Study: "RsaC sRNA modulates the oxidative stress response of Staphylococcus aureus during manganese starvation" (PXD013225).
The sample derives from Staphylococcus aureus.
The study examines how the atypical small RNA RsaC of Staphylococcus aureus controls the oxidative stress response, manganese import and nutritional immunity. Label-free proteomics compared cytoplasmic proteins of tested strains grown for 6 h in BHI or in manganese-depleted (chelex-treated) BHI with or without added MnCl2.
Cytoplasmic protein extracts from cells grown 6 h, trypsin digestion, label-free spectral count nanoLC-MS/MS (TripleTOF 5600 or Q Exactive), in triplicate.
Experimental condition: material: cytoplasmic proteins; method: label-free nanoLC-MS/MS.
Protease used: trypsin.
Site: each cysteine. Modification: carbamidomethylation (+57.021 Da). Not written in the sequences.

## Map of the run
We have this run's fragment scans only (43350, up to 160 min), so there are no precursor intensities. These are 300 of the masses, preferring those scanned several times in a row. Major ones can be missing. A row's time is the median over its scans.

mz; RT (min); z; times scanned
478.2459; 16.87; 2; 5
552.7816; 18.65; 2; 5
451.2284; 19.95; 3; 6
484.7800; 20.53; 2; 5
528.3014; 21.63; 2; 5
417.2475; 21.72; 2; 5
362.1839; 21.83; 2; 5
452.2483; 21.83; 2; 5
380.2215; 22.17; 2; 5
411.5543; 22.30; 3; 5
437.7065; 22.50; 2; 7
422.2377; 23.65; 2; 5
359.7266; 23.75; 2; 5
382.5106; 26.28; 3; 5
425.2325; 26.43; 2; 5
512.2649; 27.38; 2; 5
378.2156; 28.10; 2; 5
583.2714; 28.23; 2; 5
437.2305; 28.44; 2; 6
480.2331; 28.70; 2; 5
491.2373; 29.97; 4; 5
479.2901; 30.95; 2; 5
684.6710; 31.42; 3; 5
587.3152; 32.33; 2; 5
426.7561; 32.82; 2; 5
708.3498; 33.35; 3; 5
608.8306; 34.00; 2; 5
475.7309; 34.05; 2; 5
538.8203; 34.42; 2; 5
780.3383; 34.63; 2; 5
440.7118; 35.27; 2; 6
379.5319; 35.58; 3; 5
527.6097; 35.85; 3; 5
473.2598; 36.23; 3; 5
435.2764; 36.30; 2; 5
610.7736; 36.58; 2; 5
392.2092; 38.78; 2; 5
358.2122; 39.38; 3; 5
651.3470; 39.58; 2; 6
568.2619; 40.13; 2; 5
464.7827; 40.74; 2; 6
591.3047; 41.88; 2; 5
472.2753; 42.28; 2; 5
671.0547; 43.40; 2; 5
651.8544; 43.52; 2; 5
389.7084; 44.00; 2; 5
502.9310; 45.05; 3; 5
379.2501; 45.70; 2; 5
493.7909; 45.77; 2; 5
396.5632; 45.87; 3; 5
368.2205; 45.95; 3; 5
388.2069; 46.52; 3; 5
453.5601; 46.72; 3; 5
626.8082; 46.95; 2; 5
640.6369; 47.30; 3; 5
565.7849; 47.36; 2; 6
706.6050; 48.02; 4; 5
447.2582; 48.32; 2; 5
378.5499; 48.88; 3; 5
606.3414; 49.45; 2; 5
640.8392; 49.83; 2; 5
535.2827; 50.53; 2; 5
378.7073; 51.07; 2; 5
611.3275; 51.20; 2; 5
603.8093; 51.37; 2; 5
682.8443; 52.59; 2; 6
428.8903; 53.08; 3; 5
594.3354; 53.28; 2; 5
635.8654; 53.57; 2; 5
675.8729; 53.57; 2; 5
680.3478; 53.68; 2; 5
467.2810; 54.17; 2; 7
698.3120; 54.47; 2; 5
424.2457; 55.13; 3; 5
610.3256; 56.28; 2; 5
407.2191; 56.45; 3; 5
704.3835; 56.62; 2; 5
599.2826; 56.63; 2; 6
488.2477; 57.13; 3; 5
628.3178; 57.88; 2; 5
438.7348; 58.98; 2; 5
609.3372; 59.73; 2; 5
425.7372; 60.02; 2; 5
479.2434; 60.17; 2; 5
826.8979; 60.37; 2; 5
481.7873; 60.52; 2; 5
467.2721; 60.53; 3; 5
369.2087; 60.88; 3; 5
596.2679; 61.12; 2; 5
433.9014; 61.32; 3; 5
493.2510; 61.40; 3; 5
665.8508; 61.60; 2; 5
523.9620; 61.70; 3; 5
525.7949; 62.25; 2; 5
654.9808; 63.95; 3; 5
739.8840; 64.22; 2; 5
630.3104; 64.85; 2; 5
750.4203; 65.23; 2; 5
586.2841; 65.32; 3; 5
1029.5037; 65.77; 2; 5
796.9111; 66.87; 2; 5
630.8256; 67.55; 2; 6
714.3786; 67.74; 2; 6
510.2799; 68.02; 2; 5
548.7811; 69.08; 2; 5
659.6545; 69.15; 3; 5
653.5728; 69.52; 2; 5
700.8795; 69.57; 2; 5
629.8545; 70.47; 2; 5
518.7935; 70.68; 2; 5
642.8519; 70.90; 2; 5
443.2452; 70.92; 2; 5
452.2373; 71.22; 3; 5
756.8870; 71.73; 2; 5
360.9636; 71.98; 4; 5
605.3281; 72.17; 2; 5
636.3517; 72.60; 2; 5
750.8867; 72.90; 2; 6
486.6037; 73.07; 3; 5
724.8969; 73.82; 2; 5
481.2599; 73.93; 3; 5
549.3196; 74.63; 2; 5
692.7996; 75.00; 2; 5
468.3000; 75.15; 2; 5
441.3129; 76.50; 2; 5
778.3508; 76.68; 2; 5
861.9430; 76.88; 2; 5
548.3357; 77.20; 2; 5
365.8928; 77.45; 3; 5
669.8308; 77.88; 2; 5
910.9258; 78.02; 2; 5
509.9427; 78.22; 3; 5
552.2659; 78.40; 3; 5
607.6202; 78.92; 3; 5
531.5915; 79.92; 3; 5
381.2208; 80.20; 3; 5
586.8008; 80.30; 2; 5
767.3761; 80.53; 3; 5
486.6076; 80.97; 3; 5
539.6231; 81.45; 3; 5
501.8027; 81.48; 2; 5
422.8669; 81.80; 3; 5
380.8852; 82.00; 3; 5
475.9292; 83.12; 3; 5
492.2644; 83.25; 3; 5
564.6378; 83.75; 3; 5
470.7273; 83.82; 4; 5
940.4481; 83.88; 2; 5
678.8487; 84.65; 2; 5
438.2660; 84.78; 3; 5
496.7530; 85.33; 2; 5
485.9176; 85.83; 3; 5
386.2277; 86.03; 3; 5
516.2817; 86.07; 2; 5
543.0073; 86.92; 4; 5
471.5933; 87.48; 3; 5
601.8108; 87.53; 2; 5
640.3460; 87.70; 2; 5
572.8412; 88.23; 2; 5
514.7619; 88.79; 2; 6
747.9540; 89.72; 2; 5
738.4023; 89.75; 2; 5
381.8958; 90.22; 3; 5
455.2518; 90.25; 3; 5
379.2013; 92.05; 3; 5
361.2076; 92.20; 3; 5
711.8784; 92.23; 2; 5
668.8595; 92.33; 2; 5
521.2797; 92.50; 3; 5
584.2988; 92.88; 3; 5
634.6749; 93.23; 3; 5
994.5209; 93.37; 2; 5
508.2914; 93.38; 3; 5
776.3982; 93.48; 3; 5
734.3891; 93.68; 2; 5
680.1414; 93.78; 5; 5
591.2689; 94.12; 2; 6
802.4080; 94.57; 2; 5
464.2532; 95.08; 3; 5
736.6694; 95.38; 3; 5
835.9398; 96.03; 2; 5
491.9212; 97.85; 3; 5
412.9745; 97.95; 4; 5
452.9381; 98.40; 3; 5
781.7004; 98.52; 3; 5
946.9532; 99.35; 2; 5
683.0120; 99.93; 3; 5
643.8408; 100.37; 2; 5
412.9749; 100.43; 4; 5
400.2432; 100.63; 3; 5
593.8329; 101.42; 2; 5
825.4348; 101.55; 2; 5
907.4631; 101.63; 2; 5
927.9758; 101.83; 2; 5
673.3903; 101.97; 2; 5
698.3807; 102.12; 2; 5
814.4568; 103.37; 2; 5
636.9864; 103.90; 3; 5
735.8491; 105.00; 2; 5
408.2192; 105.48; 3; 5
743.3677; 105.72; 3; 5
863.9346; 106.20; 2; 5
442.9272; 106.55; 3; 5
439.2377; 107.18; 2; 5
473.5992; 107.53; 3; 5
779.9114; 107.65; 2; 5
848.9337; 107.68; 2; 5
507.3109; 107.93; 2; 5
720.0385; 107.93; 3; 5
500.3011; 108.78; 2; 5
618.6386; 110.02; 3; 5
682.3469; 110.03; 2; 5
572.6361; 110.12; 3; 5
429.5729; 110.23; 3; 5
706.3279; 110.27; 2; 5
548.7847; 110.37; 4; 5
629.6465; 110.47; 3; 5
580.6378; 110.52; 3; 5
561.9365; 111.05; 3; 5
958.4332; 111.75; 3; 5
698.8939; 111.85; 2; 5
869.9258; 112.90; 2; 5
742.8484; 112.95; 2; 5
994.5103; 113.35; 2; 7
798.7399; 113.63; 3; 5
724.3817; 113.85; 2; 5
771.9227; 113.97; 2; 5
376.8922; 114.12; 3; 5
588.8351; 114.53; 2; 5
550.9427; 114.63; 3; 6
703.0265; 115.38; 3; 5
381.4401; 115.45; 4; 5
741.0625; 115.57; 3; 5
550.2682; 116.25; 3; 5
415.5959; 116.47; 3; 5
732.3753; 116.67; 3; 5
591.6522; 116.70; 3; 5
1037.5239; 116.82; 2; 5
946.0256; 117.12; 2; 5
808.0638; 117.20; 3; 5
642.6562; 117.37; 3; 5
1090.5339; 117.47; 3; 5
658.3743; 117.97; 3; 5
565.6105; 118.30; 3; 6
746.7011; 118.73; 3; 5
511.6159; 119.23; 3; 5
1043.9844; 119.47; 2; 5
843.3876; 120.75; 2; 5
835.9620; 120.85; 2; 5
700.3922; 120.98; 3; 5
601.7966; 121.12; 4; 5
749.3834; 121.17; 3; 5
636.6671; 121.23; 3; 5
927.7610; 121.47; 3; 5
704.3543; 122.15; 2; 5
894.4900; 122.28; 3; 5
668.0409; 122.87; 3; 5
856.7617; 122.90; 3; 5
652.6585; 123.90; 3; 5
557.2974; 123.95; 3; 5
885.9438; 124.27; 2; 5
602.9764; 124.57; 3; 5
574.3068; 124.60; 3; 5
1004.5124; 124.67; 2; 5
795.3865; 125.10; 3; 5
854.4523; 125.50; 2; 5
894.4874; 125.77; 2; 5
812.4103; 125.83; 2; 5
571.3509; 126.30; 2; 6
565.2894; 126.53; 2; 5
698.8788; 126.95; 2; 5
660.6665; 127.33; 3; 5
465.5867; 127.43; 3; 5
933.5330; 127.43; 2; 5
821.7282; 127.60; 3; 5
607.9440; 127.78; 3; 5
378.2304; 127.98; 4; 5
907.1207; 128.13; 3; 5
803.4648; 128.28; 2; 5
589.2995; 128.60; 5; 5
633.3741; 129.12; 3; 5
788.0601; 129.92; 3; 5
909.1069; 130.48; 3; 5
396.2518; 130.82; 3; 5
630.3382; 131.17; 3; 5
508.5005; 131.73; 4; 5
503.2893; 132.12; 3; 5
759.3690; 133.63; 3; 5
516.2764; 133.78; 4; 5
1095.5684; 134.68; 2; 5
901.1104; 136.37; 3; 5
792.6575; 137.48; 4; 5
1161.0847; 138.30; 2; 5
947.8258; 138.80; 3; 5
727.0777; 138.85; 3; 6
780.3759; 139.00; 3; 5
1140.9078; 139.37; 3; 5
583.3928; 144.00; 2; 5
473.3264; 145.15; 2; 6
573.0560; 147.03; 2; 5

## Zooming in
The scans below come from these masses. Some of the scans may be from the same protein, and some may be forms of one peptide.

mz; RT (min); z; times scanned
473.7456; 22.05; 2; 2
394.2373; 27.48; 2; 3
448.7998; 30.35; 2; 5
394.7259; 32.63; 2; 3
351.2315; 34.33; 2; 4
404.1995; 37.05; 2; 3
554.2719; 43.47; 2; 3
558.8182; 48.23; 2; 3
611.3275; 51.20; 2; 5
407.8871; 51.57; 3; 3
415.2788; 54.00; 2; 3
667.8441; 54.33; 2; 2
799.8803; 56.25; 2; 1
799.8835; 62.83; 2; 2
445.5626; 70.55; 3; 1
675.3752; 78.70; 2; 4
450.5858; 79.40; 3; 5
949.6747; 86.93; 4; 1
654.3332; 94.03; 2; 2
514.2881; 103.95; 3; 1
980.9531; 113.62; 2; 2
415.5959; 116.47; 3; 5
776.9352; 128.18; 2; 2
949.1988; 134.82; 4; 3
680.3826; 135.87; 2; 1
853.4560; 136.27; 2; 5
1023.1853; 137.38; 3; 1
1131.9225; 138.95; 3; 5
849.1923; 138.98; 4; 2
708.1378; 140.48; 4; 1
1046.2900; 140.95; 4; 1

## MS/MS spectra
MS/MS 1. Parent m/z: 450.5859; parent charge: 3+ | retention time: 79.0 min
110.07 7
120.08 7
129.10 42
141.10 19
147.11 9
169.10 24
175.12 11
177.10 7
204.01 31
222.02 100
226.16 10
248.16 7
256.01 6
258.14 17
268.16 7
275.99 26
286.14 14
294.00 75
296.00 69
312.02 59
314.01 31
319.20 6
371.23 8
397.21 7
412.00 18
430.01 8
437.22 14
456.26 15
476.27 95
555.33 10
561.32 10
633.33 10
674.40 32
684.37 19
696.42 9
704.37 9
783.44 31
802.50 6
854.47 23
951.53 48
Annotation: 147.11 = y1 +K, 248.16 = y2 +T, 633.33 = y6, 704.37 = y7 +A, 129.10 = y1-H2O, 120.08 = imm. F
Proposed peptides:
#1 KFKEIAAEQGTK 90%
Protein: Dihydrolipoyllysine-residue acetyltransferase component of pyruvate dehydrogenase complex (pdhC, Q59821)

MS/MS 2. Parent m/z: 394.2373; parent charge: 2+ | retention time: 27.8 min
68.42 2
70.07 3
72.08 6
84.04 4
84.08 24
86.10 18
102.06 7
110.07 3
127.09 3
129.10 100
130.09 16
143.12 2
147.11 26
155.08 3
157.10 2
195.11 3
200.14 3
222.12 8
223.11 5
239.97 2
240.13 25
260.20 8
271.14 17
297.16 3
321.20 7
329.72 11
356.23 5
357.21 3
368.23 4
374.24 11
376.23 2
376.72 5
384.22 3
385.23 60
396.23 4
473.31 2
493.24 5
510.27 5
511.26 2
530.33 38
Annotation: 147.11 = y1 +K, 260.20 = y2 +I, 374.24 = y3 +N, 473.31 = y4 +V, 530.33 = y5 +G, 329.72 = y6++ +K, 129.10 = y1-H2O, 130.09 = y1-NH3, 356.23 = y3-H2O, 357.21 = y3-NH3, 321.20 = y6-NH3++, 240.13 = b2-H2O, 297.16 = b3-H2O, 396.23 = b4-H2O, 510.27 = b5-H2O, 102.06 = a1, 385.23 = parent-H2O++, 157.10 = GV internal, 271.14 = GVN internal, 384.22 = GVNI internal, 72.08 = imm. V, 84.04 = imm. E-H2O, 84.08 = imm. K-NH3, 86.10 = imm. L/I
Proposed peptides:
#1 EKGVNIK 98%
Protein: Dihydrolipoyllysine-residue acetyltransferase component of pyruvate dehydrogenase complex (pdhC, Q59821)

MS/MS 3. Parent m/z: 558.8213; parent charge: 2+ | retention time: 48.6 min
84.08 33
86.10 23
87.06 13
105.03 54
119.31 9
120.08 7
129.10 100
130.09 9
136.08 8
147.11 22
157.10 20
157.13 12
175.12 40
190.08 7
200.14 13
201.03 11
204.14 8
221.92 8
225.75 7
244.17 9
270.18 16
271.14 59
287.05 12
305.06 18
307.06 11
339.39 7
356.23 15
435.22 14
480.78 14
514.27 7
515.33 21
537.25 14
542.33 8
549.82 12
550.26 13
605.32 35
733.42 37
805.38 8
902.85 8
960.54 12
Annotation: 147.11 = y1 +K, 204.14 = y2 +G, 435.22 = y5 +SGS, 605.32 = y7 +AV, 733.42 = y8 +K, 960.54 = y10 +NI, 480.78 = y10++, 157.10 = b2 +GV, 271.14 = b3 +N, 130.09 = y1-NH3, 129.10 = a2, 200.14 = KA internal, 356.23 = NIK internal, 84.08 = imm. K-NH3, 86.10 = imm. L/I, 87.06 = imm. N
Proposed peptides:
#1 GVNIKAVSGSGK 99%
Protein: Dihydrolipoyllysine-residue acetyltransferase component of pyruvate dehydrogenase complex (pdhC, Q59821)

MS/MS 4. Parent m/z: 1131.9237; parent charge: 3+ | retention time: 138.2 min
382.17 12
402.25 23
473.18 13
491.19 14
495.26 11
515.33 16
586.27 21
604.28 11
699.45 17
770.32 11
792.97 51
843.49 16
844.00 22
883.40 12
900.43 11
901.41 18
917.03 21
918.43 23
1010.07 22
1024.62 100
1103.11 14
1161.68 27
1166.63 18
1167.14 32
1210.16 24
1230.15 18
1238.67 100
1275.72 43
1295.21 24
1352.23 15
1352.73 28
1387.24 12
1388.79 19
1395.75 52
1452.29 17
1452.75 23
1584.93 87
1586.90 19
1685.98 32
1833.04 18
Annotation: 402.25 = y4, 515.33 = y5 +L, 699.45 = y7 +AI, 1024.62 = y10 +PEV, 1161.68 = y11 +H, 1275.72 = y12 +N, 1388.79 = y13 +I, 1584.93 = y15 +PV, 792.97 = y15++, 1685.98 = y16 +T, 843.49 = y16++, 1833.04 = y17 +F, 917.03 = y17++, 1010.07 = y18++ +W, 1166.63 = y22++, 1210.16 = y23++ +S, 1238.67 = y24++ +G, 1295.21 = y25++ +I, 1352.23 = y26++ +N, 1395.75 = y27++ +S, 1452.29 = y28++ +I, 491.19 = b5, 604.28 = b6 +I, 918.43 = b9 +SNI, 1230.15 = y24-NH3++, 1387.24 = y27-NH3++, 473.18 = b5-H2O, 586.27 = b6-H2O, 900.43 = b9-H2O, 901.41 = b9-NH3, 844.00 = y16++ M+1, 1167.14 = y22++ M+1, 1352.73 = y26++ M+1
Proposed peptides:
#1 GATCTISNIGSAGGQWFTPVINHPEVAILGIGR 90%
Protein: Dihydrolipoyllysine-residue acetyltransferase component of pyruvate dehydrogenase complex (pdhC, Q59821)

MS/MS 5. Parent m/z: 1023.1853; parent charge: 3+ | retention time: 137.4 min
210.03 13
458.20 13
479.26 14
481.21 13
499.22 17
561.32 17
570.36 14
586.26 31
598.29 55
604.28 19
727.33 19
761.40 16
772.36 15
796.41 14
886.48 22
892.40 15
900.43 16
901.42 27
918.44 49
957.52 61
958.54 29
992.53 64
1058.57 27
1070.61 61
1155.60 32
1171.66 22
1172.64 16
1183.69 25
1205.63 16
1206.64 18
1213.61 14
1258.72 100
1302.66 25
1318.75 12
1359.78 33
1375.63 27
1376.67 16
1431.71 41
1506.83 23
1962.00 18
Against scan 4, this peptide measures about 326.22 Da lighter. The peaks in common include scan 4's b6 and b9. Shifted by that mass: scan 4's y15 to 1258.72 (y12 here), y16 to 1359.78 (y13 here), y17 to 1506.83 (y14 here).
Annotation: 1258.72 = y12, 1359.78 = y13 +T, 1506.83 = y14 +F, 604.28 = b6, 918.44 = b9 +SNI, 1375.63 = b15, 586.26 = b6-H2O, 900.43 = b9-H2O, 901.42 = b9-NH3, 1431.71 = b28-NH3++, 561.32 = PVINH internal
Proposed peptides:
#1 GATCTISNIGSAGGQWFTPVINHPEVAILG 60%
Protein: Dihydrolipoyllysine-residue acetyltransferase component of pyruvate dehydrogenase complex (pdhC, Q59821), if the peptide is right

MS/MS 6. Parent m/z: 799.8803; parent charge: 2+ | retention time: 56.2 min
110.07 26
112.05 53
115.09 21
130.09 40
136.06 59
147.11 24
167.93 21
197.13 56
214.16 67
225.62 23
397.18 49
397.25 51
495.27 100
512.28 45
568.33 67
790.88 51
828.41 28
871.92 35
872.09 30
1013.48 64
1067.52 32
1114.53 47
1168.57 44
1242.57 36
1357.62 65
Annotation: 147.11 = y1 +K, 397.25 = y3 +HI, 512.28 = y4 +N(+0.98), 828.41 = y7 +NAM, 1013.48 = y9 +GQ, 1114.53 = y10 +T, 1242.57 = y12 +GA, 1357.62 = y13 +D, 130.09 = y1-NH3, 397.18 = b4-NH3, 214.16 = a2, 790.88 = parent-H2O++, 110.07 = imm. H
Proposed peptides:
#1 QIDGATGQNAMN(+0.98)HIK 98%
Protein: Dihydrolipoyllysine-residue acetyltransferase component of pyruvate dehydrogenase complex (pdhC, Q59821)

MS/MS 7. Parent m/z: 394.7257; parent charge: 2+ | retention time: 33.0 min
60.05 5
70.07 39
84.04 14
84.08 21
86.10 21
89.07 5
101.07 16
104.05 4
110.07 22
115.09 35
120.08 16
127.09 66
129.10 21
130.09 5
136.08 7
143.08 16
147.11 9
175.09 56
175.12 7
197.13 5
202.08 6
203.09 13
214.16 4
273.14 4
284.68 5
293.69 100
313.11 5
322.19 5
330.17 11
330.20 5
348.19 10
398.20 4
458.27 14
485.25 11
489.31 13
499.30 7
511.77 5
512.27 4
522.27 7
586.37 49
Annotation: 147.11 = y1 +K, 489.31 = y4 +SVR, 586.37 = y5 +P, 293.69 = y5++, 203.09 = b2 +AM, 129.10 = y1-H2O, 130.09 = y1-NH3, 284.68 = y5-H2O++, 175.09 = a2, 60.05 = imm. S, 70.07 = imm. P, 84.08 = imm. K-NH3, 104.05 = imm. M
Proposed peptides:
#1 AMPSVRK 85%
Protein: Dihydrolipoyllysine-residue acetyltransferase component of pyruvate dehydrogenase complex (pdhC, Q59821)

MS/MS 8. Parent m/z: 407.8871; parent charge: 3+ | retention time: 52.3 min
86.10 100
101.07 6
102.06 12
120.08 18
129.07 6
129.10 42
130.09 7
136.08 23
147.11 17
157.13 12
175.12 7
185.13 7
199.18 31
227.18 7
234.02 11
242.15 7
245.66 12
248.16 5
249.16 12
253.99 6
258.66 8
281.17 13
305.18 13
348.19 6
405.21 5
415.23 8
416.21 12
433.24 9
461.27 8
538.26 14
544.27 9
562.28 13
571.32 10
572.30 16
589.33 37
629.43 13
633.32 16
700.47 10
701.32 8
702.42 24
Compared with scan 1, this peptide measures about 128.10 Da lighter. Recurring here: that scan's y1, y2 and y6.
Annotation: 147.11 = y1 +K, 248.16 = y2 +T, 305.18 = y3 +G, 433.24 = y4 +Q, 562.28 = y5 +E, 633.32 = y6 +A, 405.21 = b3 +FKE, 589.33 = b5 +IA, 129.10 = y1-H2O, 130.09 = y1-NH3, 415.23 = y4-H2O, 416.21 = y4-NH3, 544.27 = y5-H2O, 571.32 = b5-H2O, 157.13 = IA-CO internal, 185.13 = IA internal, 86.10 = imm. L/I, 101.07 = imm. Q, 102.06 = imm. E, 120.08 = imm. F
Proposed peptides:
#1 FKEIAAEQGTK 99%
Protein: Dihydrolipoyllysine-residue acetyltransferase component of pyruvate dehydrogenase complex (pdhC, Q59821)

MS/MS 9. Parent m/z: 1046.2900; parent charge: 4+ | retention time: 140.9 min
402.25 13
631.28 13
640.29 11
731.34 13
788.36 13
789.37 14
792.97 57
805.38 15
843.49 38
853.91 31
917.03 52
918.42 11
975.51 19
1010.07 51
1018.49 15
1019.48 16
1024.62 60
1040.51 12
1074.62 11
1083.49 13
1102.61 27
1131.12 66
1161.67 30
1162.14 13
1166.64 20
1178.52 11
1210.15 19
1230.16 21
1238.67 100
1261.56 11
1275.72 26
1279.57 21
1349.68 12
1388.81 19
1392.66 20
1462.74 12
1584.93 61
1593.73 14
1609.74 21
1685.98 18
Relative to scan 4, this peptide measures about 788.38 Da heavier. The peaks in common include scan 4's y15++, y16, y16++, y17++, y18++, y22++, y23++ and y24++. Shifted by that mass: that scan's b5 to 1279.57 (b12 here), b6 to 1392.66 (b13 here).
Annotation: 402.25 = y4, 1024.62 = y10, 1275.72 = y12 +NH, 1388.81 = y13 +I, 1584.93 = y15 +PV, 792.97 = y15++, 1685.98 = y16 +T, 843.49 = y16++, 917.03 = y17++ +F, 1010.07 = y18++ +W, 1102.61 = y20++ +GQ, 1131.12 = y21++ +G, 1166.64 = y22++ +A, 1210.15 = y23++ +S, 1238.67 = y24++ +G, 1018.49 = b10, 1178.52 = b11 +C, 1279.57 = b12 +T, 640.29 = b12++, 1392.66 = b13 +I, 1593.73 = b15 +SN, 853.91 = b16++ +I, 1230.16 = y24-NH3++, 1261.56 = b12-H2O, 631.28 = b12-H2O++, 731.34 = b14-H2O++, 788.36 = b15-H2O++
Proposed peptides:
#1 LTADEMKGATCTISNIGSAGGQWFTPVINHPEVAILGIGR 90%
Protein: Dihydrolipoyllysine-residue acetyltransferase component of pyruvate dehydrogenase complex (pdhC, Q59821)

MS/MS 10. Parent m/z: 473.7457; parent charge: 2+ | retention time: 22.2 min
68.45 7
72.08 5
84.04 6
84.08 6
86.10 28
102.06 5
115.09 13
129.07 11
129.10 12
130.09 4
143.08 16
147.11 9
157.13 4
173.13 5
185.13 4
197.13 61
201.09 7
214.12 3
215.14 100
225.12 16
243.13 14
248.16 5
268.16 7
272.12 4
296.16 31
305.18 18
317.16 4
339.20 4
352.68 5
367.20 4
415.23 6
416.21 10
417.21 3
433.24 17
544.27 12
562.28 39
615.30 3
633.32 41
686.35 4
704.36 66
Relative to scan 8, the neutral mass is about 275.16 Da lighter. The peaks in common include that scan's y1, y2, y3, y4, y5 and y6.
Annotation: 147.11 = y1 +K, 248.16 = y2 +T, 305.18 = y3 +G, 433.24 = y4 +Q, 562.28 = y5 +E, 633.32 = y6 +A, 317.16 = y6++, 704.36 = y7 +A, 352.68 = y7++, 243.13 = b2 +EI, 129.10 = y1-H2O, 130.09 = y1-NH3, 415.23 = y4-H2O, 416.21 = y4-NH3, 544.27 = y5-H2O, 686.35 = y7-H2O, 225.12 = b2-H2O, 296.16 = b3-H2O, 367.20 = b4-H2O, 102.06 = a1, 215.14 = a2, 115.09 = AA-CO internal, 143.08 = AA internal, 157.13 = IA-CO internal, 185.13 = IA internal, 201.09 = AE internal, 272.12 = AAE internal, 84.04 = imm. E-H2O, 84.08 = imm. K-NH3, 86.10 = imm. L/I
Proposed peptides:
#1 EIAAEQGTK 99%
Protein: Dihydrolipoyllysine-residue acetyltransferase component of pyruvate dehydrogenase complex (pdhC, Q59821)

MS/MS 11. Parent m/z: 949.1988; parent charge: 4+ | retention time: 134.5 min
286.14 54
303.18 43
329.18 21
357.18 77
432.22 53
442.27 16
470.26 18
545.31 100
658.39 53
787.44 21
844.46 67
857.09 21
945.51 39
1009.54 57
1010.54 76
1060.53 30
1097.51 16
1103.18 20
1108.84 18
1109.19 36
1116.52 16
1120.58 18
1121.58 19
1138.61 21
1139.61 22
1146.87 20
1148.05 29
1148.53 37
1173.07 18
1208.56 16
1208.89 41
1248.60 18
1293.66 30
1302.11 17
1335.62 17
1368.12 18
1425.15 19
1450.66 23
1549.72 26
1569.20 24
Annotation: 303.18 = y2 +QR, 432.22 = y3 +E, 545.31 = y4 +I, 658.39 = y5 +I, 787.44 = y6 +E, 844.46 = y7 +G, 945.51 = y8 +T, 1060.53 = y9 +D, 1248.60 = y11 +GM, 1335.62 = y12 +S, 1450.66 = y13 +D, 1549.72 = y14 +V, 1097.51 = y20++, 1108.84 = y31+++, 1208.56 = y34+++ +DAI, 286.14 = b3 +GID, 357.18 = b4 +A, 470.26 = b5 +I, 1302.11 = b26++, 1425.15 = b28++ +MD, 329.18 = a4, 442.27 = a5, 1208.89 = y34+++ M+1
Proposed peptides:
#1 GIDAIGQAYHSGDTITGSTVHYVDSGMDTGEIIEQR 99%
Protein: Phosphoribosylglycinamide formyltransferase (purN, A0A2X2JT08)

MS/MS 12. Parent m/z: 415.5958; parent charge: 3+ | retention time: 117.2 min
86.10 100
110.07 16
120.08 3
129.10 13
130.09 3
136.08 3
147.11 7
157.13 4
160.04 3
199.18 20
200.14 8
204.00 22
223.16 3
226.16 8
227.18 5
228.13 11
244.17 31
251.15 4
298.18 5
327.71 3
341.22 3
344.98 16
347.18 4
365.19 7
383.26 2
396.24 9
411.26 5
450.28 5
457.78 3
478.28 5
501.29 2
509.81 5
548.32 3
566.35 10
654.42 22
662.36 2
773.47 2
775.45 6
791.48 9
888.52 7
Annotation: 147.11 = y1 +K, 244.17 = y2 +P, 654.42 = y6, 327.71 = y6++, 791.48 = y7 +H, 396.24 = y7++, 509.81 = y9++ +NI, 566.35 = y10++ +L, 227.18 = b2 +IL, 341.22 = b3 +N, 775.45 = b7, 888.52 = b8 +L, 129.10 = y1-H2O, 130.09 = y1-NH3, 226.16 = y2-H2O, 773.47 = y7-H2O, 501.29 = y9-NH3++, 199.18 = a2, 200.14 = LN-CO internal, 223.16 = IH-CO internal, 228.13 = LN internal, 251.15 = IH internal, 298.18 = PSL internal, 365.19 = NIH internal, 411.26 = PSLL internal, 478.28 = LNIH internal, 86.10 = imm. L/I, 110.07 = imm. H
Proposed peptides:
#1 ILNIHPSLLPK 99%
Protein: Phosphoribosylglycinamide formyltransferase (purN, A0A2X2JT08)

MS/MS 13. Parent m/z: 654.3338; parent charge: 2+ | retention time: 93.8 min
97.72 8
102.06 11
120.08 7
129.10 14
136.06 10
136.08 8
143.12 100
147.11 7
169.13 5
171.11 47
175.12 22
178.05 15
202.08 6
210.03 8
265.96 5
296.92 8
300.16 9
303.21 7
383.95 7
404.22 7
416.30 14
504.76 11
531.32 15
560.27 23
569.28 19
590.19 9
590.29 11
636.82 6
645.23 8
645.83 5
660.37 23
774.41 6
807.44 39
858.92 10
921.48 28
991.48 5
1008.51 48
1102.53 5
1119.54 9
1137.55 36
Annotation: 175.12 = y1 +R, 303.21 = y2 +K, 416.30 = y3 +L, 531.32 = y4 +D, 660.37 = y5 +E, 807.44 = y6 +F, 404.22 = y6++, 921.48 = y7 +N, 1008.51 = y8 +S, 504.76 = y8++, 1137.55 = y9 +E, 569.28 = y9++, 171.11 = b2 +GI, 300.16 = b3 +E, 991.48 = y8-NH3, 1119.54 = y9-H2O, 560.27 = y9-H2O++, 143.12 = a2, 202.08 = SN internal, 102.06 = imm. E, 120.08 = imm. F
Proposed peptides:
#1 GIESNFEDLKR 99%
Protein: Cytidylate kinase (cmk, P63805)

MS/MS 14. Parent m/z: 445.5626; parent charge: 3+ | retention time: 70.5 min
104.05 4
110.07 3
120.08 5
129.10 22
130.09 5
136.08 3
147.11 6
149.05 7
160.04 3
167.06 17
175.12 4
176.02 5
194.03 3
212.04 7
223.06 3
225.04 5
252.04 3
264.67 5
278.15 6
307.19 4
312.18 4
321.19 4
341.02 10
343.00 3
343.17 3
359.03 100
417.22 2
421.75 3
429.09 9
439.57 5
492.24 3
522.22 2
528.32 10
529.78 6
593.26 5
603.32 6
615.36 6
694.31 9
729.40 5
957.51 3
Annotation: 147.11 = y1 +K, 278.15 = y2 +M, 522.22 = y4 +DE, 593.26 = y5 +A, 694.31 = y6 +T, 343.17 = b3 +ARD, 321.19 = b6++ +GKL, 129.10 = y1-H2O, 130.09 = y1-NH3, 312.18 = b6-H2O++, 104.05 = imm. M
Proposed peptides:
#1 ARDGKLTADEMK 99%
Protein: Dihydrolipoyllysine-residue acetyltransferase component of pyruvate dehydrogenase complex (pdhC, Q59821)
Probable co-eluting peptide: KFTDLNSPQKR, charge 3, m/z 445.25; its peaks: 175.12 = y1, 492.24 = b4, 528.32 = y4, 615.36 = y5, 729.40 = y6, 957.51 = y8

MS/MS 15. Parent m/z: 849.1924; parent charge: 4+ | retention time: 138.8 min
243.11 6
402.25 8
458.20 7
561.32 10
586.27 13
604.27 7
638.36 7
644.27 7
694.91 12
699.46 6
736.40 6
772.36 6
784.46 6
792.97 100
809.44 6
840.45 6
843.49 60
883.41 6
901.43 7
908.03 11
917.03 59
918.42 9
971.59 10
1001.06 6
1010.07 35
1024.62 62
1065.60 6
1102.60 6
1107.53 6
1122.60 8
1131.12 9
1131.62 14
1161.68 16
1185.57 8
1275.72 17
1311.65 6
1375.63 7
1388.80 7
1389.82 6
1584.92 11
Same neutral mass as scan 4, in a different charge state. Recurring here: scan 4's y11, y12, y13, y15, y15++, y16++, y17++ and y18++.
Annotation: 402.25 = y4, 699.46 = y7 +AIL, 1024.62 = y10 +PEV, 1161.68 = y11 +H, 1275.72 = y12 +N, 638.36 = y12++, 1388.80 = y13 +I, 694.91 = y13++, 1584.92 = y15 +PV, 792.97 = y15++, 843.49 = y16++ +T, 917.03 = y17++ +F, 1010.07 = y18++ +W, 1102.60 = y20++ +GQ, 1131.12 = y21++ +G, 604.27 = b6, 1375.63 = b15, 1185.57 = b23++, 784.46 = y15-NH3++, 908.03 = y17-H2O++, 1001.06 = y18-H2O++, 1122.60 = y21-NH3++, 586.27 = b6-H2O, 243.11 = GGQ internal, 561.32 = PVINH internal, 1131.62 = y21++ M+1
Proposed peptides:
#1 GATCTISNIGSAGGQWFTPVINHPEVAILGIGR 90%
Protein: Dihydrolipoyllysine-residue acetyltransferase component of pyruvate dehydrogenase complex (pdhC, Q59821)

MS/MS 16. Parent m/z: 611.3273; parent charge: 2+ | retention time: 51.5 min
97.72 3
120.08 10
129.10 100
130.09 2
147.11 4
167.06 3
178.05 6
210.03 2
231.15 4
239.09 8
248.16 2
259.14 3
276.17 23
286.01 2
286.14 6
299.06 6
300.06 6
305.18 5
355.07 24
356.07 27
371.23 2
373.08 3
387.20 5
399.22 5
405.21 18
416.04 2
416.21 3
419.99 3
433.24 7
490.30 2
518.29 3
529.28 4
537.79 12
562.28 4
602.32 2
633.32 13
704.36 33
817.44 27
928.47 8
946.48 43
The same neutral mass as scan 8, in a different charge state. Shared peaks include scan 8's b3, y1, y2, y3, y4, y5 and y6.
Annotation: 147.11 = y1 +K, 248.16 = y2 +T, 305.18 = y3 +G, 433.24 = y4 +Q, 562.28 = y5 +E, 633.32 = y6 +A, 704.36 = y7 +A, 817.44 = y8 +I, 946.48 = y9 +E, 537.79 = y10++ +K, 276.17 = b2 +FK, 405.21 = b3 +E, 518.29 = b4 +I, 129.10 = y1-H2O, 130.09 = y1-NH3, 416.21 = y4-NH3, 928.47 = y9-H2O, 259.14 = b2-NH3, 387.20 = b3-H2O, 490.30 = a4, 602.32 = parent-H2O++, 371.23 = KEI internal, 120.08 = imm. F
Proposed peptides:
#1 FKEIAAEQGTK 99%
Protein: Dihydrolipoyllysine-residue acetyltransferase component of pyruvate dehydrogenase complex (pdhC, Q59821)

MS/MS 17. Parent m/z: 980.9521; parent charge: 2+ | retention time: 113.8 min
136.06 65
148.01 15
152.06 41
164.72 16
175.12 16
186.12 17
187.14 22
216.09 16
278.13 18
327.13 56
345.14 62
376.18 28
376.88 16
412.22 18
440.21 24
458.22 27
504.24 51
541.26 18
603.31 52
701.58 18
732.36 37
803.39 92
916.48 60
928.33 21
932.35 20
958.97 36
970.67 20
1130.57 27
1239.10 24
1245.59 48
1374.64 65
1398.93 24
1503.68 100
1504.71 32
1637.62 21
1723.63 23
Annotation: 376.18 = y3 +NDK, 504.24 = y4 +Q, 603.31 = y5 +V, 732.36 = y6 +E, 803.39 = y7 +A, 916.48 = y8 +L, 1130.57 = y10 +DV, 1245.59 = y11 +D, 1374.64 = y12 +E, 1503.68 = y13 +E, 345.14 = b4, 458.22 = b5 +I, 327.13 = b4-H2O, 440.21 = b5-H2O
Proposed peptides:
#1 AGDTIEEDDVLAEVQNDK 99%
Protein: Dihydrolipoyllysine-residue acetyltransferase component of pyruvate dehydrogenase complex (pdhC, Q59821)

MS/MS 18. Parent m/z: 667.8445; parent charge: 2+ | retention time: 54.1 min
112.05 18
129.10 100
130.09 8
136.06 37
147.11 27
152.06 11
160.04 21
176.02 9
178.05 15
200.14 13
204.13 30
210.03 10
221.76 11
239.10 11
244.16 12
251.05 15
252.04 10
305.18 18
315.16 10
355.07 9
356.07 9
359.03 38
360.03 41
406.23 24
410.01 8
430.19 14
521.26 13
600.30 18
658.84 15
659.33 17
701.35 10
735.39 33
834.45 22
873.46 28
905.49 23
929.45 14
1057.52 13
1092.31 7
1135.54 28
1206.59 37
Annotation: 147.11 = y1 +K, 204.13 = y2 +G, 305.18 = y3 +T, 406.23 = y4 +T, 521.26 = y5 +D, 735.39 = y7 +TL, 834.45 = y8 +V, 905.49 = y9 +A, 1135.54 = y11 +DD, 1206.59 = y12 +A, 200.14 = b2 +KA, 315.16 = b3 +D, 430.19 = b4 +D, 600.30 = b6 +AV, 701.35 = b7 +T, 929.45 = b9 +LD, 129.10 = y1-H2O, 130.09 = y1-NH3, 658.84 = parent-H2O++, 659.33 = parent-NH3++
Proposed peptides:
#1 KADDAVTLDTTGK 99%
Protein: Cytidylate kinase (cmk, P63805)

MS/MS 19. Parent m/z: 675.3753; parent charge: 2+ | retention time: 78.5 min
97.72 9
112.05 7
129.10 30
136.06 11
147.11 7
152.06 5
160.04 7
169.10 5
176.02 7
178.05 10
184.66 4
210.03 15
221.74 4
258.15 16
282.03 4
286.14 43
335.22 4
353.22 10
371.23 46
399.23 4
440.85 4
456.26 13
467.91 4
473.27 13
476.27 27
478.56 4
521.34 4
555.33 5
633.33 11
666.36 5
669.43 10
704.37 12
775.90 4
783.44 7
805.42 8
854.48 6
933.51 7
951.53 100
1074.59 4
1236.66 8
The same neutral mass as scan 1, in a different charge state. Recurring here: scan 1's y1, y6 and y7.
Annotation: 147.11 = y1 +K, 633.33 = y6, 704.37 = y7 +A, 1074.59 = y10 +KEI, 129.10 = y1-H2O, 666.36 = parent-H2O++
Proposed peptides:
#1 KFKEIAAEQGTK 90%
Protein: Dihydrolipoyllysine-residue acetyltransferase component of pyruvate dehydrogenase complex (pdhC, Q59821)

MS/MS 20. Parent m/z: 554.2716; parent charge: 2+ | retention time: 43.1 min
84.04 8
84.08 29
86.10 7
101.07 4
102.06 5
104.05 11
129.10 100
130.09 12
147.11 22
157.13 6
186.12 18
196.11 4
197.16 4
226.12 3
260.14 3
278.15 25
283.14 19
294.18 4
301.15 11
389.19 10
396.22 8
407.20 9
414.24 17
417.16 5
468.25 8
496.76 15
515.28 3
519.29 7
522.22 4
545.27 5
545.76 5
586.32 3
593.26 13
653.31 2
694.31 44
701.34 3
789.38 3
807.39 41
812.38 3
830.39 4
Against scan 14, this peptide measures about 227.14 Da lighter. Recurring here: that scan's y1, y2, y4, y5 and y6.
Annotation: 147.11 = y1 +K, 278.15 = y2 +M, 407.20 = y3 +E, 522.22 = y4 +D, 593.26 = y5 +A, 694.31 = y6 +T, 807.39 = y7 +L, 468.25 = y8++ +K, 496.76 = y9++ +G, 301.15 = b3 +DGK, 414.24 = b4 +L, 515.28 = b5 +T, 586.32 = b6 +A, 701.34 = b7 +D, 830.39 = b8 +E, 129.10 = y1-H2O, 130.09 = y1-NH3, 260.14 = y2-H2O, 389.19 = y3-H2O, 789.38 = y7-H2O, 283.14 = b3-H2O, 396.22 = b4-H2O, 812.38 = b8-H2O, 545.27 = parent-H2O++, 545.76 = parent-NH3++, 186.12 = GK internal, 417.16 = TADE internal, 84.04 = imm. E-H2O, 84.08 = imm. K-NH3, 86.10 = imm. L/I, 102.06 = imm. E, 104.05 = imm. M
Proposed peptides:
#1 DGKLTADEMK 99%
Protein: Dihydrolipoyllysine-residue acetyltransferase component of pyruvate dehydrogenase complex (pdhC, Q59821)

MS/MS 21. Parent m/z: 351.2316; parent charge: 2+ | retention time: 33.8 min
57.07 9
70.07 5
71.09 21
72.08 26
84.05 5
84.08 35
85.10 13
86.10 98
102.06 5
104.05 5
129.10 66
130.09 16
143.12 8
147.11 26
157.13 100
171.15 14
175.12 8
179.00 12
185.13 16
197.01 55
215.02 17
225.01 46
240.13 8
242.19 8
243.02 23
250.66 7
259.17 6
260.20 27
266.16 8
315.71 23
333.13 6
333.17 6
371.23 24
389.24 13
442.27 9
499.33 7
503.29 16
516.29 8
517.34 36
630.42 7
Annotation: 147.11 = y1 +K, 260.20 = y2 +L, 517.34 = y5 +VSA, 259.17 = y5++, 630.42 = y6 +L, 315.71 = y6++, 185.13 = b2 +AL, 371.23 = b4 +VS, 442.27 = b5 +A, 129.10 = y1-H2O, 130.09 = y1-NH3, 242.19 = y2-H2O, 499.33 = y5-H2O, 250.66 = y5-NH3++, 157.13 = a2, 72.08 = imm. V, 84.08 = imm. K-NH3, 86.10 = imm. L/I
Proposed peptides:
#1 ALVSALK 99%
Protein: Dihydrolipoyllysine-residue acetyltransferase component of pyruvate dehydrogenase complex (pdhC, Q59821)

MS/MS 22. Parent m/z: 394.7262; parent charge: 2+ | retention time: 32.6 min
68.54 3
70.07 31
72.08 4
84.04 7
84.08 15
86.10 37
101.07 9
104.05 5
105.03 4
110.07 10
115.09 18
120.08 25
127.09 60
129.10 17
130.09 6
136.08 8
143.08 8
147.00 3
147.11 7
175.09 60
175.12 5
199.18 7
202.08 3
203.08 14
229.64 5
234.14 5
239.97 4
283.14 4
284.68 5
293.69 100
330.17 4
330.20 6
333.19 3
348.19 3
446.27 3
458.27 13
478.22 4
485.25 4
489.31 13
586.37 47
Same precursor as scan 7 and at about the same time. Recurring here: that scan's b2, y1, y4, y5 and y5++.
Annotation: 147.11 = y1 +K, 489.31 = y4 +SVR, 586.37 = y5 +P, 293.69 = y5++, 203.08 = b2 +AM, 129.10 = y1-H2O, 130.09 = y1-NH3, 284.68 = y5-H2O++, 175.09 = a2, 70.07 = imm. P, 72.08 = imm. V, 84.08 = imm. K-NH3, 104.05 = imm. M
Proposed peptides:
#1 AMPSVRK 95%
Protein: Dihydrolipoyllysine-residue acetyltransferase component of pyruvate dehydrogenase complex (pdhC, Q59821)

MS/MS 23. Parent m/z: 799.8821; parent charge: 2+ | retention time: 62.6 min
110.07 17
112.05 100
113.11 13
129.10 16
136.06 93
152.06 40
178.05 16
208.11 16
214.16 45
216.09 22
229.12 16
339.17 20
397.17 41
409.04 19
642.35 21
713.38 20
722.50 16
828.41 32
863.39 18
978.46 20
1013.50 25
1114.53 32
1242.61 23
Same precursor as scan 6, but 6 min later. A modification may sit on another residue here, which would move the fragments between the two sites. Shared peaks include scan 6's y7, y9 and y10.
Annotation: 642.35 = y5, 713.38 = y6 +A, 828.41 = y7 +N(+0.98), 1013.50 = y9 +GQ, 1114.53 = y10 +T, 1242.61 = y12 +GA, 129.10 = y1-H2O, 339.17 = b3-H2O, 397.17 = b4-NH3, 214.16 = a2, 229.12 = ID internal, 110.07 = imm. H
Proposed peptides:
#1 QIDGATGQN(+0.98)AMNHIK 90%
Protein: Dihydrolipoyllysine-residue acetyltransferase component of pyruvate dehydrogenase complex (pdhC, Q59821)

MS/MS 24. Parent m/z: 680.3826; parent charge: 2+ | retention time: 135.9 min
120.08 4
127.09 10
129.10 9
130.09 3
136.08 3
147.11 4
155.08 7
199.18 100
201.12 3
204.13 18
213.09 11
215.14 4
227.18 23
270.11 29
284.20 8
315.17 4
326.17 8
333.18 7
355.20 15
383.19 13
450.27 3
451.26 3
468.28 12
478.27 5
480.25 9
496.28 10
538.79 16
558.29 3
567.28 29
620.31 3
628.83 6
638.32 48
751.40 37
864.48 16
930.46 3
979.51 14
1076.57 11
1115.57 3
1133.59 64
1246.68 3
Annotation: 147.11 = y1 +K, 204.13 = y2 +G, 333.18 = y3 +E, 480.25 = y4 +F, 567.28 = y5 +S, 638.32 = y6 +A, 751.40 = y7 +L, 864.48 = y8 +L, 979.51 = y9 +D, 1076.57 = y10 +P, 538.79 = y10++, 1133.59 = y11 +G, 1246.68 = y12 +I, 227.18 = b2 +LI, 284.20 = b3 +G, 496.28 = b5 +PD, 129.10 = y1-H2O, 130.09 = y1-NH3, 315.17 = y3-H2O, 620.31 = y6-H2O, 1115.57 = y11-H2O, 558.29 = y11-H2O++, 478.27 = b5-H2O, 199.18 = a2, 468.28 = a5, 127.09 = GP-CO internal, 155.08 = GP internal, 213.09 = PD internal, 270.11 = GPD internal, 326.17 = PDL internal, 383.19 = IGPD internal, 120.08 = imm. F
Proposed peptides:
#1 LIGPDLLASFEGK 99%
Protein: Phosphoribosylglycinamide formyltransferase (purN, A0A2X2JT08)

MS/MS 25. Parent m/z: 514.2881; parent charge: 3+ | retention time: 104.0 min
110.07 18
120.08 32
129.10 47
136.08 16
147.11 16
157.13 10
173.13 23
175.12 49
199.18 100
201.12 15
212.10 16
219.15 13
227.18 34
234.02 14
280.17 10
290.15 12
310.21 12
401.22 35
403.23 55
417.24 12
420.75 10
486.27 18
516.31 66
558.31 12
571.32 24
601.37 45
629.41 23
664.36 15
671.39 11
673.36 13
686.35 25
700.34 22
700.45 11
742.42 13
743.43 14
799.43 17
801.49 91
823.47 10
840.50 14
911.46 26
Annotation: 147.11 = y1 +K, 417.24 = y5, 571.32 = y7 +GP, 686.35 = y8 +D, 799.43 = y9 +L, 558.31 = b5, 671.39 = b6 +I, 742.42 = b7 +A, 129.10 = y1-H2O
Proposed peptides:
#1 MKAINIALDGPAAAGK 90%
Protein: Cytidylate kinase (cmk, P63805)
Probable co-eluting peptide: SKGNVVDPNILIDR, charge 3, m/z 513.96; its peaks: 175.12 = y1, 290.15 = y2, 403.23 = y3, 486.27 = b5, 516.31 = y4, 840.50 = y7, 911.46 = b9

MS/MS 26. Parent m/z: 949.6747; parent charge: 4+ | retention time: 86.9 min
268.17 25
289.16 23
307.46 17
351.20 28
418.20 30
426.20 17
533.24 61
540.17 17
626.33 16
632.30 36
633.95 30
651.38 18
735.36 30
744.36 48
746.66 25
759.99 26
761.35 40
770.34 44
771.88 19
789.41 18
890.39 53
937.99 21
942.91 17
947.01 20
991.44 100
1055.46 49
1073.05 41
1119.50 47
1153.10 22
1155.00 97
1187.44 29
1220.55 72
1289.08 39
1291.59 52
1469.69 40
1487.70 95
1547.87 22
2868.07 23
Annotation: 289.16 = y2 +NR, 418.20 = y3 +E, 533.24 = y4 +D, 632.30 = y5 +V, 761.35 = y6 +E, 890.39 = y7 +E, 991.44 = y8 +T, 1119.50 = y9 +Q, 1220.55 = y10 +T, 1291.59 = y11 +A, 1487.70 = y13 +PV, 744.36 = y13++, 540.17 = b5, 1187.44 = b11, 1055.46 = b20++, 746.66 = b21+++ +Q, 1155.00 = b22++ +A, 770.34 = b22+++, 1469.69 = y13-H2O, 735.36 = y13-H2O++, 268.17 = APV internal, 426.20 = PAEQ internal
Proposed peptides:
#1 GHDDDSSSKEEPAKEEAPAEQAPVATQTEEVDENR 90%
Protein: Dihydrolipoyllysine-residue acetyltransferase component of pyruvate dehydrogenase complex (pdhC, Q59821)

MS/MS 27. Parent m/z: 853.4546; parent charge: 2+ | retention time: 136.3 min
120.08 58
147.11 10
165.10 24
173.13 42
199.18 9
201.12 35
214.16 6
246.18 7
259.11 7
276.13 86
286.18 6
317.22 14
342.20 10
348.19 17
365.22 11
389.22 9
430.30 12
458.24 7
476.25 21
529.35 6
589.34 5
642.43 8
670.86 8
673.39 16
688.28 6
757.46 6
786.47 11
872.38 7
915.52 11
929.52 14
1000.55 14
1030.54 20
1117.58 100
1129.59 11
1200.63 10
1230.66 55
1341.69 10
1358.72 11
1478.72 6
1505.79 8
Annotation: 147.11 = y1 +K, 246.18 = y2 +V, 317.22 = y3 +A, 430.30 = y4 +L, 673.39 = y6 +NE, 786.47 = y7 +I, 915.52 = y8 +E, 1030.54 = y9 +D, 1117.58 = y10 +S, 1230.66 = y11 +I, 1358.72 = y12 +Q, 1505.79 = y13 +F, 201.12 = b2 +SI, 348.19 = b3 +F, 476.25 = b4 +Q, 589.34 = b5 +I, 1341.69 = y12-NH3, 670.86 = y12-H2O++, 458.24 = b4-H2O, 173.13 = a2, 276.13 = FQ internal, 389.22 = IFQ internal, 120.08 = imm. F
Proposed peptides:
#1 SIFQISDEINELAVK 99%
Protein: Dihydrolipoyllysine-residue acetyltransferase component of pyruvate dehydrogenase complex (pdhC, Q59821)

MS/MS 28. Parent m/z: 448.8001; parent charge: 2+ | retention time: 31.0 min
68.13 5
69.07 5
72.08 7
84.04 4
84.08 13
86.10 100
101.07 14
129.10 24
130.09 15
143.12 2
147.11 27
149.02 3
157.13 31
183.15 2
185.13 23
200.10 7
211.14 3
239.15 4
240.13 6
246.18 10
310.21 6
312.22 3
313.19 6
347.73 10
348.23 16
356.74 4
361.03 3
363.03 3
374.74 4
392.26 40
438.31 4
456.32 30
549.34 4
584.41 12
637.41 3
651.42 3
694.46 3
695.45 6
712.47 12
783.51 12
Annotation: 147.11 = y1 +K, 246.18 = y2 +V, 456.32 = y4 +PI, 584.41 = y5 +K, 712.47 = y6 +Q, 356.74 = y6++, 783.51 = y7 +A, 392.26 = y7++, 185.13 = b2 +IA, 313.19 = b3 +Q, 651.42 = b6 +KPI, 129.10 = y1-H2O, 130.09 = y1-NH3, 438.31 = y4-H2O, 695.45 = y6-NH3, 348.23 = y6-NH3++, 157.13 = a2, 183.15 = PI-CO internal, 200.10 = AQ internal, 211.14 = PI internal, 310.21 = PIV internal, 72.08 = imm. V, 84.04 = imm. Q-NH3, 84.08 = imm. K-NH3, 86.10 = imm. L/I, 101.07 = imm. Q
Proposed peptides:
#1 IAQKPIVK 99%
Protein: Dihydrolipoyllysine-residue acetyltransferase component of pyruvate dehydrogenase complex (pdhC, Q59821)

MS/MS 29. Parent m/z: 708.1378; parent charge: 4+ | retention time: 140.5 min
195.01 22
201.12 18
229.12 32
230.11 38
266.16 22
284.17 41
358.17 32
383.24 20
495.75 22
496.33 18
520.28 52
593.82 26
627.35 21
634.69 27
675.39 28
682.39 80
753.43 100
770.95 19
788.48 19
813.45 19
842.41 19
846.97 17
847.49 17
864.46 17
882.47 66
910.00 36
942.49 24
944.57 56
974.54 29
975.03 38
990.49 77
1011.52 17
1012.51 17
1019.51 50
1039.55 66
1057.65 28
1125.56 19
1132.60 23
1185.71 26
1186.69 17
Annotation: 284.17 = y2 +HK, 383.24 = y3 +V, 496.33 = y4 +I, 682.39 = y6 +GE, 753.43 = y7 +A, 882.47 = y8 +E, 1011.52 = y9 +E, 1125.56 = y10 +N, 910.00 = b17++, 974.54 = b18++ +E, 266.16 = y2-H2O, 864.46 = y8-H2O
Proposed peptides:
#1 ALVSALKKYPALNTSFNEEAGEIVHK 90%
Protein: Dihydrolipoyllysine-residue acetyltransferase component of pyruvate dehydrogenase complex (pdhC, Q59821)

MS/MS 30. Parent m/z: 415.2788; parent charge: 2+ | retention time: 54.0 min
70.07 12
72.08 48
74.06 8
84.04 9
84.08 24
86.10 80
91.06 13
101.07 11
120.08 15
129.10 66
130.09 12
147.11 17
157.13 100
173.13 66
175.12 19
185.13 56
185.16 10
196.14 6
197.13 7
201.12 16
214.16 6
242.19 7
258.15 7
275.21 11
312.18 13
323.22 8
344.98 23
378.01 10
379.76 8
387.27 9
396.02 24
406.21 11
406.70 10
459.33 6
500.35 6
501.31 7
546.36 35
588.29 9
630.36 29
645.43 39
Against scan 21, this peptide measures about 128.09 Da heavier. The peaks in common include that scan's b2 and y1. Moved by the same mass, divided by the ion's charge: scan 21's y5 to 645.43 (y6 here), y5++ to 323.22 (y6++ here), y6++ to 379.76 (y7++ here).
Annotation: 147.11 = y1 +K, 275.21 = y2 +K, 459.33 = y4 +AL, 546.36 = y5 +S, 645.43 = y6 +V, 323.22 = y6++, 379.76 = y7++ +L, 185.13 = b2 +AL, 129.10 = y1-H2O, 130.09 = y1-NH3, 157.13 = a2, 242.19 = LK internal, 258.15 = VSA internal, 72.08 = imm. V, 84.08 = imm. K-NH3, 86.10 = imm. L/I
Proposed peptides:
#1 ALVSALKK 99%
Protein: Dihydrolipoyllysine-residue acetyltransferase component of pyruvate dehydrogenase complex (pdhC, Q59821)

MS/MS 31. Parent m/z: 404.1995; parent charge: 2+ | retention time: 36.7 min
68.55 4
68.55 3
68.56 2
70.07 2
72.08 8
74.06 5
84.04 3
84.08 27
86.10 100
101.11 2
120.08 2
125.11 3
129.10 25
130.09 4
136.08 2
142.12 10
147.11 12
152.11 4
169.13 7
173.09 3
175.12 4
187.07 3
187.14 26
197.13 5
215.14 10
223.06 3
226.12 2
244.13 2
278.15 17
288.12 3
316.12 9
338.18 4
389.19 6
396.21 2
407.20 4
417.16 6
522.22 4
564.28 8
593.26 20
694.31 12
Relative to scan 20, the neutral mass is about 300.14 Da lighter. Recurring here: scan 20's y1, y2, y3, y4, y5 and y6. Shifted by that mass: that scan's b5 to 215.14 (b2 here).
Annotation: 147.11 = y1 +K, 278.15 = y2 +M, 407.20 = y3 +E, 522.22 = y4 +D, 593.26 = y5 +A, 694.31 = y6 +T, 215.14 = b2 +LT, 129.10 = y1-H2O, 130.09 = y1-NH3, 389.19 = y3-H2O, 197.13 = b2-H2O, 187.14 = a2, 173.09 = TA internal, 187.07 = AD internal, 288.12 = TAD internal, 316.12 = ADE internal, 417.16 = TADE internal, 74.06 = imm. T, 84.04 = imm. E-H2O, 84.08 = imm. K-NH3, 86.10 = imm. L/I, 101.11 = imm. K
Proposed peptides:
#1 LTADEMK 99%
Protein: Dihydrolipoyllysine-residue acetyltransferase component of pyruvate dehydrogenase complex (pdhC, Q59821)

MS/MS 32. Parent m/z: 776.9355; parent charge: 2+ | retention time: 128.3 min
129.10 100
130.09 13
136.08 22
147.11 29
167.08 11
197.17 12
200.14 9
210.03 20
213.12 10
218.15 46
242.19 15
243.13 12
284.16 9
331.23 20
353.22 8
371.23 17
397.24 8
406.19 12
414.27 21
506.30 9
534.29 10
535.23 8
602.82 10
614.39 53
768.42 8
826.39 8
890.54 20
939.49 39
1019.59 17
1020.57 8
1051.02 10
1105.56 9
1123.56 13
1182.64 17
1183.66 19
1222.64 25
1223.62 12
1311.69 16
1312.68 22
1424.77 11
Annotation: 147.11 = y1 +K, 218.15 = y2 +A, 331.23 = y3 +I, 614.39 = y6 +PSV, 890.54 = y8 +LY, 1019.59 = y9 +E, 1182.64 = y10 +Y, 1311.69 = y11 +E, 1424.77 = y12 +L, 242.19 = b2 +KL, 371.23 = b3 +E, 534.29 = b4 +Y, 939.49 = b7 +ELY, 1123.56 = b9 +PS, 1222.64 = b10 +V, 129.10 = y1-H2O, 130.09 = y1-NH3, 200.14 = y2-H2O, 353.22 = b3-H2O, 1105.56 = b9-H2O, 602.82 = b10-H2O++, 506.30 = a4, 768.42 = parent-NH3++, 243.13 = LE internal, 284.16 = PSV internal, 397.24 = PSVI internal, 406.19 = LEY internal, 136.08 = imm. Y, 1183.66 = y10 M+1, 1312.68 = y11 M+1
Proposed peptides:
#1 KLEYELYPSVIAK 99%
Protein: Phosphoribosylglycinamide formyltransferase (purN, A0A2X2JT08)

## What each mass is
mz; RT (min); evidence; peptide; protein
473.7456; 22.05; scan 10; EIAAEQGTK; pdhC
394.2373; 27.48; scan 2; EKGVNIK; pdhC
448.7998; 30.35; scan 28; IAQKPIVK; pdhC
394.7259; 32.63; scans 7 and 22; AMPSVRK; pdhC
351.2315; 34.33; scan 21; ALVSALK; pdhC
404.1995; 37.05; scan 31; LTADEMK; pdhC
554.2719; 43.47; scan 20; DGKLTADEMK; pdhC
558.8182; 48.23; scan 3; GVNIKAVSGSGK; pdhC
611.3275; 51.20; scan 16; FKEIAAEQGTK; pdhC
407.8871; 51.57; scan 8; FKEIAAEQGTK; pdhC
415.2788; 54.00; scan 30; ALVSALKK; pdhC
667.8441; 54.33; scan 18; KADDAVTLDTTGK; cmk
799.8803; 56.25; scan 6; QIDGATGQNAMN(+0.98)HIK; pdhC
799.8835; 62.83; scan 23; QIDGATGQN(+0.98)AMNHIK; pdhC
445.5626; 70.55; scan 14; ARDGKLTADEMK; pdhC
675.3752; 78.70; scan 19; KFKEIAAEQGTK; pdhC
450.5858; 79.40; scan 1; KFKEIAAEQGTK; pdhC
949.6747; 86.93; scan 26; GHDDDSSSKEEPAKEEAPAEQAPVATQTEEVDENR; pdhC
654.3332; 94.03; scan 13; GIESNFEDLKR; cmk
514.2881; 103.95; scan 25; MKAINIALDGPAAAGK; cmk
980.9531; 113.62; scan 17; AGDTIEEDDVLAEVQNDK; pdhC
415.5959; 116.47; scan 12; ILNIHPSLLPK; purN
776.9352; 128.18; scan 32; KLEYELYPSVIAK; purN
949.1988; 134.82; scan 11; GIDAIGQAYHSGDTITGSTVHYVDSGMDTGEIIEQR; purN
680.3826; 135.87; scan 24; LIGPDLLASFEGK; purN
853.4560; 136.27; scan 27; SIFQISDEINELAVK; pdhC
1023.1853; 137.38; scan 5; GATCTISNIGSAGGQWFTPVINHPEVAILG (uncertain); pdhC, if the peptide is right
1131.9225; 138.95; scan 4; GATCTISNIGSAGGQWFTPVINHPEVAILGIGR; pdhC
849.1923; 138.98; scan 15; GATCTISNIGSAGGQWFTPVINHPEVAILGIGR; pdhC
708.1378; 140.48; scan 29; ALVSALKKYPALNTSFNEEAGEIVHK; pdhC
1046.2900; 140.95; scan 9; LTADEMKGATCTISNIGSAGGQWFTPVINHPEVAILGIGR; pdhC

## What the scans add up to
- Scans 1, 2, 3, 4, 6, 7, 8, 9, 10, 14, 15, 16, 17, 19, 20, 21, 22, 23, 26, 27, 28, 29, 30 and 31: 19 peptides of Dihydrolipoyllysine-residue acetyltransferase component of pyruvate dehydrogenase complex (pdhC, Q59821). These scans cover residues 26-43, 88-122, 126-132, 136-149, 243-254, 264-289, 316-383 and 403-417 of its 430 residues. Scan 5 may belong here too.
- Scans 11, 12, 24 and 32: 4 peptides of Phosphoribosylglycinamide formyltransferase (purN, A0A2X2JT08). These scans cover residues 93-116, 119-154 and 173-185 of its 188 residues.
- Scans 13, 18 and 25: 3 peptides of Cytidylate kinase (cmk, P63805). These scans cover residues 1-16, 161-171 and 190-202 of its 219 residues.